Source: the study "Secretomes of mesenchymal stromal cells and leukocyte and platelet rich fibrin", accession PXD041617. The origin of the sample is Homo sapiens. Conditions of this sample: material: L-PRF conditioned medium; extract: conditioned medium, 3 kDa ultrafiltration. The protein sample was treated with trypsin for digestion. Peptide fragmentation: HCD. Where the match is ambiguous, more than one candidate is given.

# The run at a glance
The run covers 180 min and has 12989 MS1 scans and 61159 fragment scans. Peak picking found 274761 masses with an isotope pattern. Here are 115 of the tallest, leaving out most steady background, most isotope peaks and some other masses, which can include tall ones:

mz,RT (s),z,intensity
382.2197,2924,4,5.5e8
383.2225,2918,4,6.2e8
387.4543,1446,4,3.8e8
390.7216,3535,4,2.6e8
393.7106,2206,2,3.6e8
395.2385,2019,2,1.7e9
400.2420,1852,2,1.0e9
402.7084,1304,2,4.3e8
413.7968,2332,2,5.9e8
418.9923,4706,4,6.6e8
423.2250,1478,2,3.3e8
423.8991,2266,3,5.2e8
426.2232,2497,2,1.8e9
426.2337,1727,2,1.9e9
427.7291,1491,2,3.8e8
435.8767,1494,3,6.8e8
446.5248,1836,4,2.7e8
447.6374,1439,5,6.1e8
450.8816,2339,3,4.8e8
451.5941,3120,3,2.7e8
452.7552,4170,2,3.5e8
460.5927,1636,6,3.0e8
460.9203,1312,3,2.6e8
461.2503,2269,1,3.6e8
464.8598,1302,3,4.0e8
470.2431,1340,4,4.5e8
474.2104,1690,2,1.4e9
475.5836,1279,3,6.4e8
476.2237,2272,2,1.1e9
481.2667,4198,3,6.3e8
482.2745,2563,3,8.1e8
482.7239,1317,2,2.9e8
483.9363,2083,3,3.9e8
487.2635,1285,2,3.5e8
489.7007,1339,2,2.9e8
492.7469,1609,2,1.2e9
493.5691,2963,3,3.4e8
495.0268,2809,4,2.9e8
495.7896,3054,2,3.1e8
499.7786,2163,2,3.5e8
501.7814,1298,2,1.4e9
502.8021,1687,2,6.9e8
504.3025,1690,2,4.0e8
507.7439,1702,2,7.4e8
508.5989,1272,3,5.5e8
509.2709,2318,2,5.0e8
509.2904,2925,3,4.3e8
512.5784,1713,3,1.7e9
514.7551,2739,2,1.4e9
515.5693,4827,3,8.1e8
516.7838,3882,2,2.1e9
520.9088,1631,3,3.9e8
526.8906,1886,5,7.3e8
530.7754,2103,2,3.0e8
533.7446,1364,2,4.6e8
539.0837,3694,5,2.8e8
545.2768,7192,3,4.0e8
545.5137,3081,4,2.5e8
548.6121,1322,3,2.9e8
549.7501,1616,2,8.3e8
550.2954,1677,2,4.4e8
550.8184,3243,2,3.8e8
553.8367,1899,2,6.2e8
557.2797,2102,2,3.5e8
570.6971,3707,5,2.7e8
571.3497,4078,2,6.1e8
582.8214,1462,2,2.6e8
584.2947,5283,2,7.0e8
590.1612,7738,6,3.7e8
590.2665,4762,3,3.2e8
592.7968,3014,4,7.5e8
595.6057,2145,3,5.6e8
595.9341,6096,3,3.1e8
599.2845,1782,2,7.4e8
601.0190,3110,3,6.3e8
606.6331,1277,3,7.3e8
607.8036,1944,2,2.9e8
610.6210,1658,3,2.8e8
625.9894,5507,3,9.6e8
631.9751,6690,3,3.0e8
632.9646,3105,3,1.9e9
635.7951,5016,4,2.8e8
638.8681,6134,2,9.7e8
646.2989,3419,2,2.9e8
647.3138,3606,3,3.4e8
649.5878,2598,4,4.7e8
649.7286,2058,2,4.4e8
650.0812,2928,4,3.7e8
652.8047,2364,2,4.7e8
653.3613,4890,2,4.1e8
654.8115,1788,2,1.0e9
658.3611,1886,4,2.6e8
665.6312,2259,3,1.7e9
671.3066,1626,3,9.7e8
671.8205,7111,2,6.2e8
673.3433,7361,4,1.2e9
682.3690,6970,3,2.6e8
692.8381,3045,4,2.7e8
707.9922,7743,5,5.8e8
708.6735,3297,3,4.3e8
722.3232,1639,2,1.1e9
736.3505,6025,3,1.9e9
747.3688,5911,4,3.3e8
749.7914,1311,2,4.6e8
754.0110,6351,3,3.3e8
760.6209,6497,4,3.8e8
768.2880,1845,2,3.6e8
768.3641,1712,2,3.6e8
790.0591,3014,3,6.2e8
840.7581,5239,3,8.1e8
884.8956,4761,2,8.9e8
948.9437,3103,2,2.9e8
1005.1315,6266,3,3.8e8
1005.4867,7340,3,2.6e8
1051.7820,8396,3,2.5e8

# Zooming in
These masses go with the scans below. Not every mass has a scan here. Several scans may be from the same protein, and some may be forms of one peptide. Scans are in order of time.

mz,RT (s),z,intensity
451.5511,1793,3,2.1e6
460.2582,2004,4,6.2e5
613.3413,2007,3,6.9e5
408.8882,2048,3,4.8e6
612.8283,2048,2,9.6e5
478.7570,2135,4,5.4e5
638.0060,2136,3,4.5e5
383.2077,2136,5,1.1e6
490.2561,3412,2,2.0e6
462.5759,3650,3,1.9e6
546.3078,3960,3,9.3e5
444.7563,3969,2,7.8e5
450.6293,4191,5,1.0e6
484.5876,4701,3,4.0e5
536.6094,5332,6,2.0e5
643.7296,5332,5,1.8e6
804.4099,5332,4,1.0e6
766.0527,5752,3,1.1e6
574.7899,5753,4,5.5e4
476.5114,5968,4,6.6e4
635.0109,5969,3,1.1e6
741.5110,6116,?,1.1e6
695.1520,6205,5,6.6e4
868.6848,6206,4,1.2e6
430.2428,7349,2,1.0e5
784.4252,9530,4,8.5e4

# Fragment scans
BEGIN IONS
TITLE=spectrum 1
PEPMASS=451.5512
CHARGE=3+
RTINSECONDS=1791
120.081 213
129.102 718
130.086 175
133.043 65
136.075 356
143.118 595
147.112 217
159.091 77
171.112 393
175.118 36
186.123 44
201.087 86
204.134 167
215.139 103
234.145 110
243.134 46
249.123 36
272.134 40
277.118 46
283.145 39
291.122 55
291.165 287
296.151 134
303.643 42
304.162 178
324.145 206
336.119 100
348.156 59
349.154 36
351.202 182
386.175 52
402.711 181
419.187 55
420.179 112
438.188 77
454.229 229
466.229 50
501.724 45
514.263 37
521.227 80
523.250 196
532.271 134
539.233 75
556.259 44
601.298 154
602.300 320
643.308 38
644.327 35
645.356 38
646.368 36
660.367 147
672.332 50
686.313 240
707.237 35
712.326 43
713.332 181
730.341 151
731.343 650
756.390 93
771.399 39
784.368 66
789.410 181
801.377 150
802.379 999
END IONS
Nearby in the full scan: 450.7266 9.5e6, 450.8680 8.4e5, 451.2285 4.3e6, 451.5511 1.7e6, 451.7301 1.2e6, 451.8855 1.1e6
Rank 1: HWNTKYGDFGK, probability 99%
Source protein: Carbonic anhydrase 2 (CA2, P00918)
Ions assigned:
ion	m/z
immonium F	120.081
y1-H2O	129.102
y1-NH3	130.086
immonium Y	136.075
y1	147.112
immonium W	159.091
y2-H2O	186.123
y2	204.134
a2	296.151
b2	324.145
internal YGD	336.119
y3	351.202
b3-H2O	420.179
b3	438.188
y4	466.229
b8++	501.724
b4-H2O	521.227
y5	523.250
b4	539.233
y6	686.313

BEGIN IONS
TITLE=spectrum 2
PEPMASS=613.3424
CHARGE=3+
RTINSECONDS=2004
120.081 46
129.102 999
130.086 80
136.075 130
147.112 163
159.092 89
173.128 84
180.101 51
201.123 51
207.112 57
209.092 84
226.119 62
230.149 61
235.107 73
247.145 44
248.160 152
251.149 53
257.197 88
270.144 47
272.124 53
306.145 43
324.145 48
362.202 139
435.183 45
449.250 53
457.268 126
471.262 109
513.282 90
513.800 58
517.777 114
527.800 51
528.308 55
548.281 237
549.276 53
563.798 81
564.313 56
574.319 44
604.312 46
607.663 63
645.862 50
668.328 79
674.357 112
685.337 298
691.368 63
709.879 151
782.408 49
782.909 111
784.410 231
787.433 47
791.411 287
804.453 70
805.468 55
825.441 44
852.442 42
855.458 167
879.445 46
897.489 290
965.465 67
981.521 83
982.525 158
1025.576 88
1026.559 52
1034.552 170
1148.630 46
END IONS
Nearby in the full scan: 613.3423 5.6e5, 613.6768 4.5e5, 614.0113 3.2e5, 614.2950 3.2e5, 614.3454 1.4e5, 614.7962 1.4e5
Rank 1: KKYAAELHLVHWNTK, probability 99%
Source protein: Carbonic anhydrase 2 (CA2, P00918)
Ions assigned:
ion	m/z
b2++	129.102
y1-NH3	130.086
immonium Y	136.075
y1	147.112
immonium W	159.092
internal YA-CO	207.112
y2-H2O	230.149
internal YA	235.107
y2	248.160
internal LH	251.149
b2	257.197
internal AAE	272.124
internal YAA	306.145
internal HW	324.145
y3	362.202
internal YAAE	435.183
y7++	449.250
b8++	471.262
y8++	517.777
b9++	527.800
y4	548.281
y9++	574.319
precursor-NH3+++	607.663
b11++	645.862
y11++	674.357
y5	685.337
b6	691.368
y12++	709.879
y13-H2O++	782.408
y6	784.410
b7-NH3	787.433
y13++	791.411
b7	804.453
y14++	855.458
y7	897.489
y8	1034.552

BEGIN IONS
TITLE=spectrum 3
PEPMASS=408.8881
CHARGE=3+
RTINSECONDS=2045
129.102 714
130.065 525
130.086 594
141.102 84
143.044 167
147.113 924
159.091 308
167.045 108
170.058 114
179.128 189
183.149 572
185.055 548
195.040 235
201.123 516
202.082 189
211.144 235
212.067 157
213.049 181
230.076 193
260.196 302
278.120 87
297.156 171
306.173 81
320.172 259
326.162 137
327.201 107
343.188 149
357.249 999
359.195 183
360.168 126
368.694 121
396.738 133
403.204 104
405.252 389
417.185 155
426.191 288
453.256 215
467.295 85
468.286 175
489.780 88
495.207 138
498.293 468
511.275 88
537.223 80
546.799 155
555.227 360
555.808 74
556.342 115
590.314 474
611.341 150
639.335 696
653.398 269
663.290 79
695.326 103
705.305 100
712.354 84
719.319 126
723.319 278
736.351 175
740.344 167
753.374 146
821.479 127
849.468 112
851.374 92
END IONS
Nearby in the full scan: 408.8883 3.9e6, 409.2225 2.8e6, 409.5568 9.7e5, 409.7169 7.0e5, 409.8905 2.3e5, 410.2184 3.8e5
Rank 1: DNWRPAQPLK, probability 99%
Source protein: Carbonic anhydrase 2 (CA2, P00918)
Ions assigned:
ion	m/z
y1-H2O	129.102
y1-NH3	130.086
y1	147.113
immonium W	159.091
y3++	179.128
internal PL-CO	183.149
a2	202.082
internal PL	211.144
b2-H2O	212.067
b2-NH3	213.049
b2	230.076
y2	260.196
b4-NH3++	278.120
internal PAQ	297.156
y6++	327.201
internal WR	343.188
y3	357.249
y7-NH3++	396.738
y7++	405.252
b7-NH3++	426.191
internal RPAQ	453.256
y4-H2O	467.295
y4-NH3	468.286
y8-NH3++	489.780
y8++	498.293
internal WRPA	511.275
y9-NH3++	546.799
b4-NH3	555.227
y5	556.342
y6	653.398
a6	712.354
b6-NH3	723.319
b6	740.344
b7-NH3	851.374

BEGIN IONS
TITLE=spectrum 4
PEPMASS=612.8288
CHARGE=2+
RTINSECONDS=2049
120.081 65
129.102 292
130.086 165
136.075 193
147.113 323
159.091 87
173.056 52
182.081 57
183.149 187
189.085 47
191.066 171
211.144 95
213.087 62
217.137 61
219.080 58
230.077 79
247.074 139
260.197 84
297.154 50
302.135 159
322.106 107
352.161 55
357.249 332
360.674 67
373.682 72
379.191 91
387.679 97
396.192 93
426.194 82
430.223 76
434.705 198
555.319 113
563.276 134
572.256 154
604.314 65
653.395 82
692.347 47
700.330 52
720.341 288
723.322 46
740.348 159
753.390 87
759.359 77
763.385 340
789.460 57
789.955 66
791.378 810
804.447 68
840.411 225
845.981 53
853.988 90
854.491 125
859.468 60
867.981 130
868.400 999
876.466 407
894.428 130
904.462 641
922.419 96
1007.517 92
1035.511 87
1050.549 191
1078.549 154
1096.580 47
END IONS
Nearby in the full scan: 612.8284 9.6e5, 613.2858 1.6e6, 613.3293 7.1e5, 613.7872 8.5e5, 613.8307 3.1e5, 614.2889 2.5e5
Same neutral mass as scan 3, at another charge and at about the same time. Recurring here: scan 3's b2, b6, y1, y2, y3 and y6.
Rank 1: DNWRPAQPLK, probability 99%
Source protein: Carbonic anhydrase 2 (CA2, P00918)
Ions assigned:
ion	m/z
y1-H2O	129.102
y1-NH3	130.086
y1	147.113
immonium W	159.091
b2	230.077
y2	260.197
internal PAQ	297.154
y3	357.249
b7-NH3++	426.194
b7++	434.705
y9++	555.319
b4	572.256
precursor-NH3++	604.314
y6	653.395
b6-NH3	723.322
b6	740.348
a7	840.411
b7	868.400
a9	1050.549
b9	1078.549

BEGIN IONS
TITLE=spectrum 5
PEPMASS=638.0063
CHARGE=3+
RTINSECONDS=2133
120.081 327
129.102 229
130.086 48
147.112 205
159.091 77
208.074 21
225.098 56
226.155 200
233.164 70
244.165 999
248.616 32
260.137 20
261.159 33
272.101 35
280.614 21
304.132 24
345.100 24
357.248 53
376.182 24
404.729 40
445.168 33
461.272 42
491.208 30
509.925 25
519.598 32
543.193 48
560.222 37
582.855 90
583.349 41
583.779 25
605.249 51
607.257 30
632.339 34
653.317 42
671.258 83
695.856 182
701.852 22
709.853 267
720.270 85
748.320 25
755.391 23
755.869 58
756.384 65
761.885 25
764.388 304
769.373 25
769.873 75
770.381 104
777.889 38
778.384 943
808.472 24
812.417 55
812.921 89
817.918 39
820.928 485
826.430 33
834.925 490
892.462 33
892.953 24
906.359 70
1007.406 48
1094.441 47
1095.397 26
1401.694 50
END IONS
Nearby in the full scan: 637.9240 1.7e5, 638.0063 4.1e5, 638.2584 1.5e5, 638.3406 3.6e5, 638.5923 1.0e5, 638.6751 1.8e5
Rank 1: FLENEDRRSASLHLPK, probability 90%
Source protein: Alpha-1-antitrypsin (SERPINA1, P01009)
Ions assigned:
ion	m/z
immonium F	120.081
y1-H2O	129.102
y1-NH3	130.086
y1	147.112
y2-H2O	226.155
a2	233.164
y2	244.165
b2	261.159
y3	357.248
y10++	582.855
b11++	653.317
b12++	709.853
b6	748.320
b13-H2O++	769.373
b13-NH3++	769.873
b13-NH3++ iso1	770.381
b13++	778.384
y14-NH3++	817.918
y14++	826.430
b14++	834.925

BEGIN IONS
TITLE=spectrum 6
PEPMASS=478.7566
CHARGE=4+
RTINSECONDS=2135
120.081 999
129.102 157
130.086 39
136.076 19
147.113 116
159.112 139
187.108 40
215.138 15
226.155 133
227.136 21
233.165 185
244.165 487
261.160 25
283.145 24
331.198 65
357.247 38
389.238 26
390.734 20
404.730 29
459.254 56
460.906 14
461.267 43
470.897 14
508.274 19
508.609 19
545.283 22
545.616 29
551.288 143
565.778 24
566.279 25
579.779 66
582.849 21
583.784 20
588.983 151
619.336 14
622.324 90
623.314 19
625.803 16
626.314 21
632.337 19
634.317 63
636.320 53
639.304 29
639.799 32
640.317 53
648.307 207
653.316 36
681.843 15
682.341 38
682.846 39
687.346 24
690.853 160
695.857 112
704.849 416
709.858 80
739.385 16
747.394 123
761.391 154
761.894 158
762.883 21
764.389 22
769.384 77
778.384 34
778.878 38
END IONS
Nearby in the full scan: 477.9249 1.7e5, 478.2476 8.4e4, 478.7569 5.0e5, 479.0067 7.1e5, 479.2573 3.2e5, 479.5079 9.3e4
Same neutral mass as scan 5, at another charge and at about the same time. Shared peaks include that scan's b2, b11++, b12++, b13++, y1, y2, y3 and y10++.
Rank 1: FLENEDRRSASLHLPK, probability 99%
Source protein: Alpha-1-antitrypsin (SERPINA1, P01009)
Ions assigned:
ion	m/z
immonium F	120.081
y1-H2O	129.102
y1-NH3	130.086
y1	147.113
y2-H2O	226.155
y2-NH3	227.136
a2	233.165
y2	244.165
b2	261.160
y3	357.247
y13+++	508.274
y13+++ iso1	508.609
y14+++	551.288
y10++	582.849
y15+++	588.983
b11++	653.316
b12++	709.858
b13-H2O++	769.384
b13++	778.384

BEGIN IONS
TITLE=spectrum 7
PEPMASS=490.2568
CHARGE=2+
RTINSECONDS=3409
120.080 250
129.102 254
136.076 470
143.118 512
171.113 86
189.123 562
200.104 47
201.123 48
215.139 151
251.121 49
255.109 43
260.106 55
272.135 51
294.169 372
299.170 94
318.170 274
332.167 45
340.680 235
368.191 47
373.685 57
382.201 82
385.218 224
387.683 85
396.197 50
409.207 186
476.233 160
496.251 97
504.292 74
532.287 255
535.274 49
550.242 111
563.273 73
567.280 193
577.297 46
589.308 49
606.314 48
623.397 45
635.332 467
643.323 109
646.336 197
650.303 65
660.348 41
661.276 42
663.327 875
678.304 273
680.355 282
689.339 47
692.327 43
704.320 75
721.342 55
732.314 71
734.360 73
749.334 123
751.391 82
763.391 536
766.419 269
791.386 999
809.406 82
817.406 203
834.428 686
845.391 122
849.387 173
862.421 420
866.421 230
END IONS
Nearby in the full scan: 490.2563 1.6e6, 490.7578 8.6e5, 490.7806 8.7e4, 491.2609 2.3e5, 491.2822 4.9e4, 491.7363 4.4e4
Rank 1: IDRFMQAV, probability 99%
Source protein: Angiotensinogen (AGT, P01019)
Ions assigned:
ion	m/z
immonium F	120.080
y2-H2O	171.113
y2	189.123
a2	201.123
y3-H2O	299.170
b5++	332.167
b3-NH3	368.191
b3	385.218
b6-NH3++	387.683
b6++	396.197
a4	504.292
b4	532.287
internal DRFM	550.242
internal RFMQ	563.273
a5	635.332
b5	663.327
y6-NH3	734.360
y6	751.391
a6	763.391
b6	791.386
a7	834.428
b7-NH3	845.391
y7-NH3	849.387
b7	862.421
y7	866.421

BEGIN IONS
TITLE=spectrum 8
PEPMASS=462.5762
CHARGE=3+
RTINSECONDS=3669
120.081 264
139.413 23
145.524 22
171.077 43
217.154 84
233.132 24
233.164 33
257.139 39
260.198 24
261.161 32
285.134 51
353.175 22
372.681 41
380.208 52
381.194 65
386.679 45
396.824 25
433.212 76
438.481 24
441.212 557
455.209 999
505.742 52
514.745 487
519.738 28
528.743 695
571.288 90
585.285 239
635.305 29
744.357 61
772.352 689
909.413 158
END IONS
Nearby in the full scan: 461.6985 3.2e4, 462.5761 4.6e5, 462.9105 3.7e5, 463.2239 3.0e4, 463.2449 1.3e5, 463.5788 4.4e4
Rank 1: YREWHHFLVV, probability 99%
Source protein: Phosphatidylethanolamine-binding protein 1 (PEBP1, P30086)
Ions assigned:
ion	m/z
immonium F	120.081
y2	217.154
internal FL-CO	233.164
internal HF-CO	257.139
internal FL	261.161
internal HF	285.134
b5++	386.679
b6++	455.209
b7-H2O++	519.738
b7++	528.743
b8++	585.285
a5	744.357
b5	772.352
b6	909.413

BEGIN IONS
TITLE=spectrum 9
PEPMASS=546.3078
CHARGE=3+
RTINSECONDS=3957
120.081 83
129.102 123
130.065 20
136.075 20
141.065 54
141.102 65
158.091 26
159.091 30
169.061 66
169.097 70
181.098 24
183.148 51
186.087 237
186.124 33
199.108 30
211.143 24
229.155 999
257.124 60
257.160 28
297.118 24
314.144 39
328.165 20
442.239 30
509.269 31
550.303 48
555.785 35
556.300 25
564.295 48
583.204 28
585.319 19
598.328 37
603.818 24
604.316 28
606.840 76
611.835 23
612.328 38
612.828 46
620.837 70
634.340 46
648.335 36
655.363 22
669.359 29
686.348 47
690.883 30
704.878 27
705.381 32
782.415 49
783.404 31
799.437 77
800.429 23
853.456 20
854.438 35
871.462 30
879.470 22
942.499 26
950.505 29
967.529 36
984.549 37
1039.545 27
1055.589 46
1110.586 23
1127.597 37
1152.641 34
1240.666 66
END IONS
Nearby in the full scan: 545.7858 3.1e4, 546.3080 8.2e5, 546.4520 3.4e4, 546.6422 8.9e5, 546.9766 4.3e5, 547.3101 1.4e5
Rank 1: ANAGKPKDPTFIPAPI, probability 99%
Source protein: Angiotensinogen (AGT, P01019)
Ions assigned:
ion	m/z
immonium F	120.081
internal PA-CO	141.102
a2	158.091
b2-NH3	169.061
internal PA	169.097
internal PT-H2O	181.098
b2	186.087
internal GK	186.124
internal PT	199.108
y2-H2O	211.143
y2	229.155
b3	257.124
internal AGK	257.160
b4-NH3	297.118
b4	314.144
b5	442.239
b11-NH3++	555.785
b11++	564.295
y11++	598.328
b12-H2O++	611.835
b12-NH3++	612.328
b12-NH3++ iso1	612.828
b12++	620.837
b13++	669.359
internal PKDPTF	686.348
b14++	704.878
b14++ iso1	705.381
b8	782.415
b9	879.470
b11	1127.597
b12	1240.666

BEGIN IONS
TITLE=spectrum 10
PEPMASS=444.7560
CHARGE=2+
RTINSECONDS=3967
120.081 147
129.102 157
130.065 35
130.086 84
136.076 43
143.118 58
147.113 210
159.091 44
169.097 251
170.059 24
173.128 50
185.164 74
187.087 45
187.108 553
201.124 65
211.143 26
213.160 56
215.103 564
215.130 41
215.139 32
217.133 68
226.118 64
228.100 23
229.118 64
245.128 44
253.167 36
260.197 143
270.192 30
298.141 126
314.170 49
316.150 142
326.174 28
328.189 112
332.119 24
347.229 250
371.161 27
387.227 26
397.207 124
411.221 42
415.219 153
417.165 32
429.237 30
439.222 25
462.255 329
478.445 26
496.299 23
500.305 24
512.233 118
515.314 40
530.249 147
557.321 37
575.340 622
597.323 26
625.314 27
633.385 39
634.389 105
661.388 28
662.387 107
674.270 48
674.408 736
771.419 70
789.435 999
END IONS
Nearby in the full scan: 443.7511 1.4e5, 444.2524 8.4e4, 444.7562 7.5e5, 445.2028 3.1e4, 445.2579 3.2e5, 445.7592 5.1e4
Rank 1: VDVLDSIK, probability 99%
Source protein: Carbonic anhydrase 2 (CA2, P00918)
Ions assigned:
ion	m/z
y1-H2O	129.102
y1-NH3	130.086
y1	147.113
internal SI-CO	173.128
internal VL-CO	185.164
a2	187.108
internal SI	201.124
internal VL	213.160
b2	215.103
internal LD	229.118
y2	260.197
internal LDS-H2O	298.141
b3	314.170
internal LDS	316.150
internal DVL	328.189
y3	347.229
internal VLDS	415.219
internal LDSI	429.237
y4	462.255
y5	575.340
y6	674.408
y7-H2O	771.419
y7	789.435

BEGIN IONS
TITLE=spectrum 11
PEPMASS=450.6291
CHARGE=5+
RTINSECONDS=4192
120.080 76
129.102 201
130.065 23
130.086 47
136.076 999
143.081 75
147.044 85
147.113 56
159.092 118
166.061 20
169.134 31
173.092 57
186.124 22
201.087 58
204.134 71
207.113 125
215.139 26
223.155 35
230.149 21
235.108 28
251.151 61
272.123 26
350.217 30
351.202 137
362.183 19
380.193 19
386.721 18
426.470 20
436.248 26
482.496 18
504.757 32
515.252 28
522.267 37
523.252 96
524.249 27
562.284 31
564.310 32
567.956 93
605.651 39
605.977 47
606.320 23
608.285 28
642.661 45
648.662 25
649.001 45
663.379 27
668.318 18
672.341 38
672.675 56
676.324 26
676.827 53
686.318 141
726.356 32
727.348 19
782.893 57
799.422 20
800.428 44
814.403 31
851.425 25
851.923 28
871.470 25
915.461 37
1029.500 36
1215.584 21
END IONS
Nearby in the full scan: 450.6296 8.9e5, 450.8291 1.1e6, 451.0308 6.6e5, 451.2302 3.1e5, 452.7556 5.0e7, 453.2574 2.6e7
Against scan 1, this peptide measures about 896.48 Da heavier. Recurring here: that scan's y1, y2, y3, y5 and y6.
Rank 1: YAAELHLVHWNTKYGDFGK, probability 99%
Source protein: Carbonic anhydrase 2 (CA2, P00918)
Ions assigned:
ion	m/z
immonium F	120.080
y1-H2O	129.102
y1-NH3	130.086
immonium Y	136.076
internal AA	143.081
y1	147.113
immonium W	159.092
internal AE-CO	173.092
y2-H2O	186.124
internal AE	201.087
y2	204.134
a2	207.113
internal LH-CO	223.155
internal TK	230.149
b2	235.108
internal LH	251.151
internal AAE	272.123
internal HLV	350.217
y3	351.202
internal ELH-H2O	362.183
internal ELH	380.193
y9++	515.252
y13+++	522.267
y5	523.252
y14+++	567.956
y15+++	605.651
y10++	608.285
y16+++	648.662
y16+++ iso1	649.001
y11-NH3++	668.318
y17+++	672.341
y17+++ iso1	672.675
y11++	676.827
y6	686.318
y12++	726.356
y13++	782.893
y7	814.403
y14++	851.425
y14++ iso1	851.923
y8	915.461
y9	1029.500
y10	1215.584

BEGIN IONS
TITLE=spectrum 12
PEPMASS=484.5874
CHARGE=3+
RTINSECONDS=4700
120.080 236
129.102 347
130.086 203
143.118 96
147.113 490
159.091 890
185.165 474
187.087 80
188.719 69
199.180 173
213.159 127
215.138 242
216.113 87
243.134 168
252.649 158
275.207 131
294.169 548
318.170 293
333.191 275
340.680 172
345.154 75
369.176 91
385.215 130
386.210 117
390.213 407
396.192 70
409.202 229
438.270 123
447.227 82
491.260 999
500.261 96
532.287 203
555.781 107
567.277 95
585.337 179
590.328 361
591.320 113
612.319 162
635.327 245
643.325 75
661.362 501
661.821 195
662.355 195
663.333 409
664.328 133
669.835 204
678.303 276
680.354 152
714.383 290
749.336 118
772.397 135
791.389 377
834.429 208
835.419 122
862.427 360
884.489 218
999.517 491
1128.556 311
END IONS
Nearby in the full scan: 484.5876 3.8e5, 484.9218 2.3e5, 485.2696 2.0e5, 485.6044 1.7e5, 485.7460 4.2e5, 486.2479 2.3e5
Relative to scan 7, the neutral mass is about 472.24 Da heavier. Recurring here: that scan's b3, b4, b5, b6, b6++ and b7. Moved by the same mass: that scan's y2 to 661.362 (y6 here).
Rank 1: IDRFMQAVTGWK, probability 99%
Source protein: Angiotensinogen (AGT, P01019)
Ions assigned:
ion	m/z
immonium F	120.080
y1-H2O	129.102
y1-NH3	130.086
y1	147.113
immonium W	159.091
y2	333.191
internal TGW	345.154
b3	385.215
y7-H2O++	386.210
y3	390.213
b6++	396.192
y4	491.260
b4	532.287
y5	590.328
y10++	612.319
y6	661.362
b5	663.333
y11++	669.835
y7-NH3	772.397
b6	791.389
a7	834.429
b7	862.427

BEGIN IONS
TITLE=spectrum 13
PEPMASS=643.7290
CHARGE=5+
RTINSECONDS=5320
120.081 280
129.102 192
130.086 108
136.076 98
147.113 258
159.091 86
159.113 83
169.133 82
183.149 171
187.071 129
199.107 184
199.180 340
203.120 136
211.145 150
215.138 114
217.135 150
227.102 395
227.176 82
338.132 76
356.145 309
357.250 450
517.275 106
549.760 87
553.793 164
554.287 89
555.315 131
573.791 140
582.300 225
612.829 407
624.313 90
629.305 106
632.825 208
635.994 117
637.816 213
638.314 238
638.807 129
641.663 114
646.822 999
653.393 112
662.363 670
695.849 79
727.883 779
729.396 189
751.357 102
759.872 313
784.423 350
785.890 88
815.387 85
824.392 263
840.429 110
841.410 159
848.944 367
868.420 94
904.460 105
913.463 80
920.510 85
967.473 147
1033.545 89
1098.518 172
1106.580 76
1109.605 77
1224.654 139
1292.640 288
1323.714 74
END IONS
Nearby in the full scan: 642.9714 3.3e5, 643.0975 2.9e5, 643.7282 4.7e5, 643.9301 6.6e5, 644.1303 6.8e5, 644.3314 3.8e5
Against scan 4, the neutral mass is about 1989.97 Da heavier. The peaks in common include that scan's y1, y3, y6 and y9++.
Rank 1: FRKLNFNGEGEPEELMVDNWRPAQPLK, probability 99%
Source protein: Carbonic anhydrase 2 (CA2, P00918)
Ions assigned:
ion	m/z
immonium F	120.081
y1-H2O	129.102
y1-NH3	130.086
y1	147.113
immonium W	159.091
internal PL-CO	183.149
internal GE	187.071
internal EP-CO	199.107
internal PL	211.145
internal EP	227.102
internal EPE	356.145
y3	357.250
b9++	553.793
internal NWRP	554.287
y9++	555.315
b10-NH3++	573.791
b10++	582.300
y10++	612.829
b11-H2O++	637.816
b11-NH3++	638.314
y16+++	641.663
b11++	646.822
y6	653.393
y11++	662.363
y12++	727.883
b13-NH3++	751.357
b13++	759.872
y13++	784.423
b14-H2O++	815.387
b14++	824.392
y14-NH3++	840.429
y14++	848.944
y15-H2O++	904.460
y15++	913.463
b7	920.510
b9	1106.580
y10	1224.654
b11	1292.640
y11	1323.714

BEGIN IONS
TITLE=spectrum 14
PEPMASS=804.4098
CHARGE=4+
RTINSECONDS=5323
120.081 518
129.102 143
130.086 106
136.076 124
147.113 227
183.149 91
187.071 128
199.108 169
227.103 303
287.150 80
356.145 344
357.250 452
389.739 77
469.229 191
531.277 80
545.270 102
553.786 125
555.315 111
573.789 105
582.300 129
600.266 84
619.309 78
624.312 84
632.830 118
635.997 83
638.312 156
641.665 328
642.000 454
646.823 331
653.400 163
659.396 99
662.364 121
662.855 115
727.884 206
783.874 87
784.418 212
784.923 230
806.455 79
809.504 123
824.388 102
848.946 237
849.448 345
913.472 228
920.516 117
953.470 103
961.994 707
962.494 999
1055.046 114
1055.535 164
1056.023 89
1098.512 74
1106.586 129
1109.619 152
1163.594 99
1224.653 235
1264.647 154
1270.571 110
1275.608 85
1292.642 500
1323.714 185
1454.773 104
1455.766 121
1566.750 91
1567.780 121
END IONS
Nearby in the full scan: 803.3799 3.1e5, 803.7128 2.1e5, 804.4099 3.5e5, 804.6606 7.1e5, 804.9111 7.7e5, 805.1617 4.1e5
The same neutral mass as scan 13, in a different charge state and at about the same time. Recurring here: that scan's y10, y11, y11++, y12++, y13++, y14++, y15++ and y16+++.
Rank 1: FRKLNFNGEGEPEELMVDNWRPAQPLK, probability 99%
Source protein: Carbonic anhydrase 2 (CA2, P00918)
Ions assigned:
ion	m/z
immonium F	120.081
y1-H2O	129.102
y1-NH3	130.086
y1	147.113
internal GE	187.071
internal EP-CO	199.108
internal EP	227.103
b2-NH3	287.150
internal EPE	356.145
y3	357.250
internal PEEL	469.229
b9-NH3++	545.270
b9++	553.786
y9++	555.315
b10-NH3++	573.789
b10++	582.300
internal PEELM	600.266
b11-NH3++	638.312
y16+++	641.665
y16+++ iso1	642.000
b11++	646.823
y6	653.400
b5	659.396
y11++	662.364
y12++	727.884
y13++	784.418
y13++ iso1	784.923
b6	806.455
y7	809.504
b14++	824.388
y14++	848.946
y14++ iso1	849.448
y15++	913.472
b7	920.516
b24+++	953.470
y16++	961.994
y16++ iso1	962.494
y18++	1055.046
b9	1106.586
y9	1109.619
b10	1163.594
y10	1224.653
a11	1264.647
b11-NH3	1275.608
b11	1292.642
y11	1323.714
y12	1454.773
y12 iso1	1455.766

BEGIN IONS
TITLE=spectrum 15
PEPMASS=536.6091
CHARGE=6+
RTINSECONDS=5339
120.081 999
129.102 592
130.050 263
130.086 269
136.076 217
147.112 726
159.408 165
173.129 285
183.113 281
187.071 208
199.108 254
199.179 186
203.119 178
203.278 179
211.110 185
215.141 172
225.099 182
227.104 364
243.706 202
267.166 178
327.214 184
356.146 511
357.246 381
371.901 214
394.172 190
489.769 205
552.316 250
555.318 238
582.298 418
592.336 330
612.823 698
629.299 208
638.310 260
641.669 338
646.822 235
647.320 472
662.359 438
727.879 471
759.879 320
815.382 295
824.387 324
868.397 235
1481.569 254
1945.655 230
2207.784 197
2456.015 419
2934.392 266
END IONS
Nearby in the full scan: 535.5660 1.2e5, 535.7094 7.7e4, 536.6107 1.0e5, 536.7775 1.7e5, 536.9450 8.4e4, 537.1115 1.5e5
Same neutral mass as scan 14, in a different charge state and at about the same time. The peaks in common include scan 14's b11++, b14++, y1, y3, y9++, y11++, y12++ and y16+++.
Rank 1: FRKLNFNGEGEPEELMVDNWRPAQPLK, probability 90%
Source protein: Carbonic anhydrase 2 (CA2, P00918)
Ions assigned:
ion	m/z
immonium F	120.081
y1-H2O	129.102
y1-NH3	130.086
y1	147.112
internal GE	187.071
internal EP-CO	199.108
internal EP	227.104
internal EPE	356.146
y3	357.246
y9++	555.318
b10++	582.298
y10++	612.823
b11-NH3++	638.310
y16+++	641.669
b11++	646.822
y11++	662.359
y12++	727.879
b14-H2O++	815.382
b14++	824.387

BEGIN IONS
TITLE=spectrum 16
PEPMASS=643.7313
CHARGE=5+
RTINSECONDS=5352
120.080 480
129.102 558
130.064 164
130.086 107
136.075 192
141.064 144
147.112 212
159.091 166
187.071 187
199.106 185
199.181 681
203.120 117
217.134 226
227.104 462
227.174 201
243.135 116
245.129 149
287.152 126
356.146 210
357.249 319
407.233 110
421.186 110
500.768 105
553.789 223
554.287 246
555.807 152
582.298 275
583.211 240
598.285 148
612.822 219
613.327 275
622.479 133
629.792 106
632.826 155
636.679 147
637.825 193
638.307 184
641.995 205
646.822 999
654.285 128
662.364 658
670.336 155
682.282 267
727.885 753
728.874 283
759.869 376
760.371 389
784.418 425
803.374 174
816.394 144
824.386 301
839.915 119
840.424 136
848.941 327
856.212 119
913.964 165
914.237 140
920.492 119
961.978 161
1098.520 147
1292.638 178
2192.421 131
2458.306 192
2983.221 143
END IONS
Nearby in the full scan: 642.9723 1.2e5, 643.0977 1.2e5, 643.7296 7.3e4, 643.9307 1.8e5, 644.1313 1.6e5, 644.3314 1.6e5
The same neutral mass as scan 15, in a different charge state and at about the same time. The peaks in common include that scan's b10++, b11++, b14++, y1, y3, y10++, y11++ and y12++.
Rank 1: FRKLNFNGEGEPEELMVDNWRPAQPLK, probability 90%
Source protein: Carbonic anhydrase 2 (CA2, P00918)
Ions assigned:
ion	m/z
immonium F	120.080
y1-H2O	129.102
y1-NH3	130.086
y1	147.112
immonium W	159.091
internal GE	187.071
internal EP-CO	199.106
internal LM-CO	217.134
internal EP	227.104
internal EL	243.135
internal LM	245.129
b2-NH3	287.152
internal EPE	356.146
y3	357.249
b9++	553.789
b9++ iso1	554.287
b10++	582.298
y10++	612.822
y10++ iso1	613.327
b11-H2O++	637.825
b11-NH3++	638.307
b11++	646.822
y11++	662.364
y12++	727.885
b13++	759.869
b13++ iso1	760.371
y13++	784.418
b14++	824.386
y14-NH3++	840.424
y14++	848.941
b7	920.492
y16++	961.978
b11	1292.638

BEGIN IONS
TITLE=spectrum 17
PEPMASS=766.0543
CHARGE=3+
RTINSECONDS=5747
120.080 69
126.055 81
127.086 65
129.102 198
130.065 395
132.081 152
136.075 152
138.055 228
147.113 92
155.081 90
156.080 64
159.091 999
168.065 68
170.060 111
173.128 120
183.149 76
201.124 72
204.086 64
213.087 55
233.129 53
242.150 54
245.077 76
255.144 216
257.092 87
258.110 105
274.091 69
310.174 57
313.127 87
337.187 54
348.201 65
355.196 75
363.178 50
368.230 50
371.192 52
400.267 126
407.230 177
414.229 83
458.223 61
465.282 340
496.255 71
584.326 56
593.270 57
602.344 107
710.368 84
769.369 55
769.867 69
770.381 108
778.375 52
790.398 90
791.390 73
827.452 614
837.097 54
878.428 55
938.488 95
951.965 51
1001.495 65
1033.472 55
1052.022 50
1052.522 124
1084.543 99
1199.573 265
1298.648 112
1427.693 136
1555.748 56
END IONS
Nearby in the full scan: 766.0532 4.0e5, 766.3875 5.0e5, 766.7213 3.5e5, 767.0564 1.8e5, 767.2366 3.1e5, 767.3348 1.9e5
Rank 1: WSGPLSLQEVDEQPQHPLHV, probability 99%
Source protein: Phosphatidylethanolamine-binding protein 1 (PEBP1, P30086)
Ions assigned:
ion	m/z
internal GP-CO	127.086
internal GP	155.081
immonium W	159.091
internal LS-CO	173.128
internal LS	201.124
internal LQ	242.150
internal DE	245.077
y2	255.144
internal QE	258.110
b3-H2O	313.127
internal HPL	348.201
internal SGPL	355.196
internal PQH	363.178
y3	368.230
internal LQE	371.192
y7++	414.229
internal SLQE	458.223
y4	465.282
y5	602.344
internal PQHPLH	710.368
y13-H2O++	769.369
y13-NH3++	769.867
y13++	778.375
y7	827.452
y15++	878.428
y8-NH3	938.488
y9	1084.543
y10	1199.573
y11	1298.648
y12	1427.693
y13	1555.748

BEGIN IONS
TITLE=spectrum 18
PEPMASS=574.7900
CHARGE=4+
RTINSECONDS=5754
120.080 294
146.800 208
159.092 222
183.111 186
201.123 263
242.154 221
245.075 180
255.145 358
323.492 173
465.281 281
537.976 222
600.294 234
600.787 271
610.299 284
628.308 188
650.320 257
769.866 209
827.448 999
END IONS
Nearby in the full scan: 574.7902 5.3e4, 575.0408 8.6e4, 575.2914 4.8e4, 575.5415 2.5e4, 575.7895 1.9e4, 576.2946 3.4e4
Same neutral mass as scan 17, in a different charge state and at about the same time. Shared peaks include scan 17's y2, y4 and y7.
Rank 1: WSGPLSLQEVDEQPQHPLHV, probability 90%
Source protein: Phosphatidylethanolamine-binding protein 1 (PEBP1, P30086)
Ions assigned:
ion	m/z
immonium W	159.092
internal LS-H2O	183.111
internal LS	201.123
internal DE	245.075
y2	255.145
y4	465.281
y10++	600.294
b6-H2O	610.299
b6	628.308
y13-NH3++	769.866
y7	827.448

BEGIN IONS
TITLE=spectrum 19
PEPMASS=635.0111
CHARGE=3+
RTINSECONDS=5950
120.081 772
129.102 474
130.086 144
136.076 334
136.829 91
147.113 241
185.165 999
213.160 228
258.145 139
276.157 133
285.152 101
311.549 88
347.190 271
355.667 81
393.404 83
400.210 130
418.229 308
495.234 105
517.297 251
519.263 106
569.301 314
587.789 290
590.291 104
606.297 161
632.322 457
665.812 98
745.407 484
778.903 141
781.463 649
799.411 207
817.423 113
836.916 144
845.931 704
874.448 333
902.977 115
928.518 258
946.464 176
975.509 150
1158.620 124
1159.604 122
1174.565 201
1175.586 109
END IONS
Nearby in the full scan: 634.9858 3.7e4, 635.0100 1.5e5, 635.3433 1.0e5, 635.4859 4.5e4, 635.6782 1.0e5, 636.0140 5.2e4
Rank 1: VLPRSLDFTELDVAAEK, probability 99%
Source protein: Angiotensinogen (AGT, P01019)
Ions assigned:
ion	m/z
immonium F	120.081
y1-H2O	129.102
y1-NH3	130.086
y1	147.113
a2	185.165
b2	213.160
y2-H2O	258.145
y2	276.157
y3	347.190
y4	418.229
y5	517.297
internal PRSLD	569.301
y6	632.322
y7	745.407
b7	781.463
y15-H2O++	836.916
y15++	845.931
y8	874.448
b8	928.518
y9	975.509
b10	1158.620

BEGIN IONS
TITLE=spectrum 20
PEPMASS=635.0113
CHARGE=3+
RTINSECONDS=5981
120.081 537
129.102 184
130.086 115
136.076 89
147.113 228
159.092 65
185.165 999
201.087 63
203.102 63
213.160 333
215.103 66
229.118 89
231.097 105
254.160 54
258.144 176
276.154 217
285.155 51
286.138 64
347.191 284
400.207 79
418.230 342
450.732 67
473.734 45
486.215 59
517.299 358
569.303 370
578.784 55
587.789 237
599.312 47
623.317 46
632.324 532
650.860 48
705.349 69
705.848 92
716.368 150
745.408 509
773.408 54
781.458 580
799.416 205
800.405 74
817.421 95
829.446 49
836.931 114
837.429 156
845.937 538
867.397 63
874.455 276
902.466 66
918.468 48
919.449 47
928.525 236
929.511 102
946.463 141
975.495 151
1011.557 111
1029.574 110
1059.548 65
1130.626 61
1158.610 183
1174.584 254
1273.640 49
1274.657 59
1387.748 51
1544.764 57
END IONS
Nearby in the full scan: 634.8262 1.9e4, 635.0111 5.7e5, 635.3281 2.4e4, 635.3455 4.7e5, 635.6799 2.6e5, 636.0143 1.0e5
The same precursor as scan 19. The peaks in common include scan 19's y3, y4, y5, y6, y7, y8, y9 and y15++.
Rank 1: VLPRSLDFTELDVAAEK, probability 99%
Source protein: Angiotensinogen (AGT, P01019)
Ions assigned:
ion	m/z
immonium F	120.081
y1-H2O	129.102
y1-NH3	130.086
y1	147.113
a2	185.165
internal AE	201.087
internal TE-CO	203.102
b2	213.160
internal DV	215.103
internal LD	229.118
internal TE	231.097
internal PR	254.160
y2-H2O	258.144
y2	276.154
internal DVA	286.138
y3	347.191
y4	418.230
y5	517.299
internal PRSLD	569.303
y6	632.324
internal PRSLDF	716.368
y7	745.408
b7	781.458
y15-H2O++	836.931
y15-NH3++	837.429
y15++	845.937
y8	874.455
y16++	902.466
b8	928.525
y9	975.495
b9-H2O	1011.557
b9	1029.574
a10	1130.626
b10	1158.610

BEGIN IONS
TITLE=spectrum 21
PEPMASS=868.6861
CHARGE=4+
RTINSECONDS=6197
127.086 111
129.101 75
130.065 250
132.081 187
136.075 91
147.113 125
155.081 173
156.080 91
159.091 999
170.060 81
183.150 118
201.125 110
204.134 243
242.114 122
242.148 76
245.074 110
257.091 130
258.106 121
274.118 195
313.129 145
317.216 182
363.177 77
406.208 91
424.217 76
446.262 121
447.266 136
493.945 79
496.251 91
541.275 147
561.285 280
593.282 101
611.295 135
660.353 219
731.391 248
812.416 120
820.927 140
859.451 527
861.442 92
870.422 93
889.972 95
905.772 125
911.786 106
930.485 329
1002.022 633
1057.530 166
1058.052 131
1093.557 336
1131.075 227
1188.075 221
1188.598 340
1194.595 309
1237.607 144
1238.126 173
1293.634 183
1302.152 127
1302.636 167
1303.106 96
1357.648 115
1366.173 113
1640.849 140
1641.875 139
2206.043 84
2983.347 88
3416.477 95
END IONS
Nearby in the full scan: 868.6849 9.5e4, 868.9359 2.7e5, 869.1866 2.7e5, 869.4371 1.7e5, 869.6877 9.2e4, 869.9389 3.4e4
Relative to scan 17, this peptide measures about 1175.57 Da heavier. Shifted by that mass, divided by the ion's charge: that scan's y4 to 1640.849 (y16 here), y7++ to 1002.022 (y19++ here), y13++ to 1366.173 (y25++ here).
Rank 1: WSGPLSLQEVDEQPQHPLHVTYAGAAVDELGK, probability 99%
Source protein: Phosphatidylethanolamine-binding protein 1 (PEBP1, P30086)
Ions assigned:
ion	m/z
internal GP-CO	127.086
y1-H2O	129.101
immonium Y	136.075
y1	147.113
internal GP	155.081
immonium W	159.091
internal LS	201.125
y2	204.134
internal SGP	242.114
internal LQ	242.148
internal DE	245.074
internal QE	258.106
b2	274.118
b3-H2O	313.129
y3	317.216
internal PQH	363.177
y4	446.262
internal PLHV	447.266
b5	541.275
y5	561.285
y6	660.353
y7	731.391
y16-NH3++	812.416
y16++	820.927
y9	859.451
y10	930.485
y19++	1002.022
y20-NH3++	1057.530
y11	1093.557
y22++	1188.075
y12	1194.595
y23++	1237.607
y24-NH3++	1293.634
y24++	1302.152
y25-NH3++	1357.648
y25++	1366.173
y16	1640.849

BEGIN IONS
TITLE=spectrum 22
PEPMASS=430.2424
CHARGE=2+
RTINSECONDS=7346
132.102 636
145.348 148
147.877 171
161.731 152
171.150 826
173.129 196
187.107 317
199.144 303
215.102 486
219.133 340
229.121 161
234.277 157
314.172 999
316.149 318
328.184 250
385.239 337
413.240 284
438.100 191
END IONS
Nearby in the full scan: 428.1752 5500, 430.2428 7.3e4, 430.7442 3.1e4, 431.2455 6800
Rank 1: VVDVLDSI, probability 98%
Source protein: Carbonic anhydrase 2 (CA2, P00918)
Ions assigned:
ion	m/z
y1	132.102
a2	171.150
internal VD-CO	187.107
b2	199.144
internal VD	215.102
y2	219.133
internal LD	229.121
b3	314.172
y3-H2O	316.149
b4	413.240

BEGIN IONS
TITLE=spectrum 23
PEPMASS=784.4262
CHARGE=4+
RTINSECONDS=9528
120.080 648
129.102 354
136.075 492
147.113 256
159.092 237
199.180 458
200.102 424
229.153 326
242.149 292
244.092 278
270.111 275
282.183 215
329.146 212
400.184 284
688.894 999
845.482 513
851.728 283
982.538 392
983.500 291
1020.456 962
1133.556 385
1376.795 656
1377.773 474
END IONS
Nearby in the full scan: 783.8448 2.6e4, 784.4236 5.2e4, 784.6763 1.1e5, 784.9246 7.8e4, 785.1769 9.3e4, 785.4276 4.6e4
Rank 1: LQGSYDLQDLLAQAELPAILHTELNLQK, probability 90%
Source protein: Angiotensinogen (AGT, P01019)
Ions assigned:
ion	m/z
y1-H2O	129.102
immonium Y	136.075
y1	147.113
internal AQ	200.102
b2	242.149
internal QD	244.092
internal LPA	282.183
internal QAE	329.146
internal AQAE	400.184
y12++	688.894
y7	845.482
y8	982.538
b9	1020.456
b10	1133.556
y12	1376.795

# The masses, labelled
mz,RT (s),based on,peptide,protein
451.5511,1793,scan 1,HWNTKYGDFGK,CA2
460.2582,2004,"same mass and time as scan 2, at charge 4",KKYAAELHLVHWNTK,CA2
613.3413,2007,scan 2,KKYAAELHLVHWNTK,CA2
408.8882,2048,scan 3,DNWRPAQPLK,CA2
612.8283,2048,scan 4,DNWRPAQPLK,CA2
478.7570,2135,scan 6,FLENEDRRSASLHLPK,SERPINA1
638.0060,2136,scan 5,FLENEDRRSASLHLPK,SERPINA1
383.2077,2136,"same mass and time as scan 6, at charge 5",FLENEDRRSASLHLPK,SERPINA1
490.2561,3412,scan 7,IDRFMQAV,AGT
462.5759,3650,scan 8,YREWHHFLVV,PEBP1
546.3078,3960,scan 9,ANAGKPKDPTFIPAPI,AGT
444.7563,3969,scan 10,VDVLDSIK,CA2
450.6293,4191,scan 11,YAAELHLVHWNTKYGDFGK,CA2
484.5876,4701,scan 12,IDRFMQAVTGWK,AGT
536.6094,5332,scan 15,FRKLNFNGEGEPEELMVDNWRPAQPLK,CA2
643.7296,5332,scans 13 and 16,FRKLNFNGEGEPEELMVDNWRPAQPLK,CA2
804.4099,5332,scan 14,FRKLNFNGEGEPEELMVDNWRPAQPLK,CA2
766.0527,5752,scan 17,WSGPLSLQEVDEQPQHPLHV,PEBP1
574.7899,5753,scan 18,WSGPLSLQEVDEQPQHPLHV,PEBP1
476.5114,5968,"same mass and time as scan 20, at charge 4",VLPRSLDFTELDVAAEK,AGT
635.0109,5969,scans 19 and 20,VLPRSLDFTELDVAAEK,AGT
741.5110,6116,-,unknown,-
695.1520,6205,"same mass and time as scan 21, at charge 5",WSGPLSLQEVDEQPQHPLHVTYAGAAVDELGK,PEBP1
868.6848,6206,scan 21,WSGPLSLQEVDEQPQHPLHVTYAGAAVDELGK,PEBP1
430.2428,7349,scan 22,VVDVLDSI,CA2
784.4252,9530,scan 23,LQGSYDLQDLLAQAELPAILHTELNLQK,AGT

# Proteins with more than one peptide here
- Scans 1, 2, 3, 4, 10, 11, 13, 14, 15, 16 and 22: 7 peptides of Carbonic anhydrase 2 (CA2, P00918). These scans cover residues 112-132, 159-167 and 225-251 of its 260 residues.
- Scans 7, 9, 12, 19, 20 and 23: 5 peptides of Angiotensinogen (AGT, P01019). These scans cover residues 48-63, 225-253 and 377-404 of its 476 residues.
- Scans 8, 17, 18 and 21: 3 peptides of Phosphatidylethanolamine-binding protein 1 (PEBP1, P30086). These scans cover residues 8-39 and 81-90 of its 187 residues.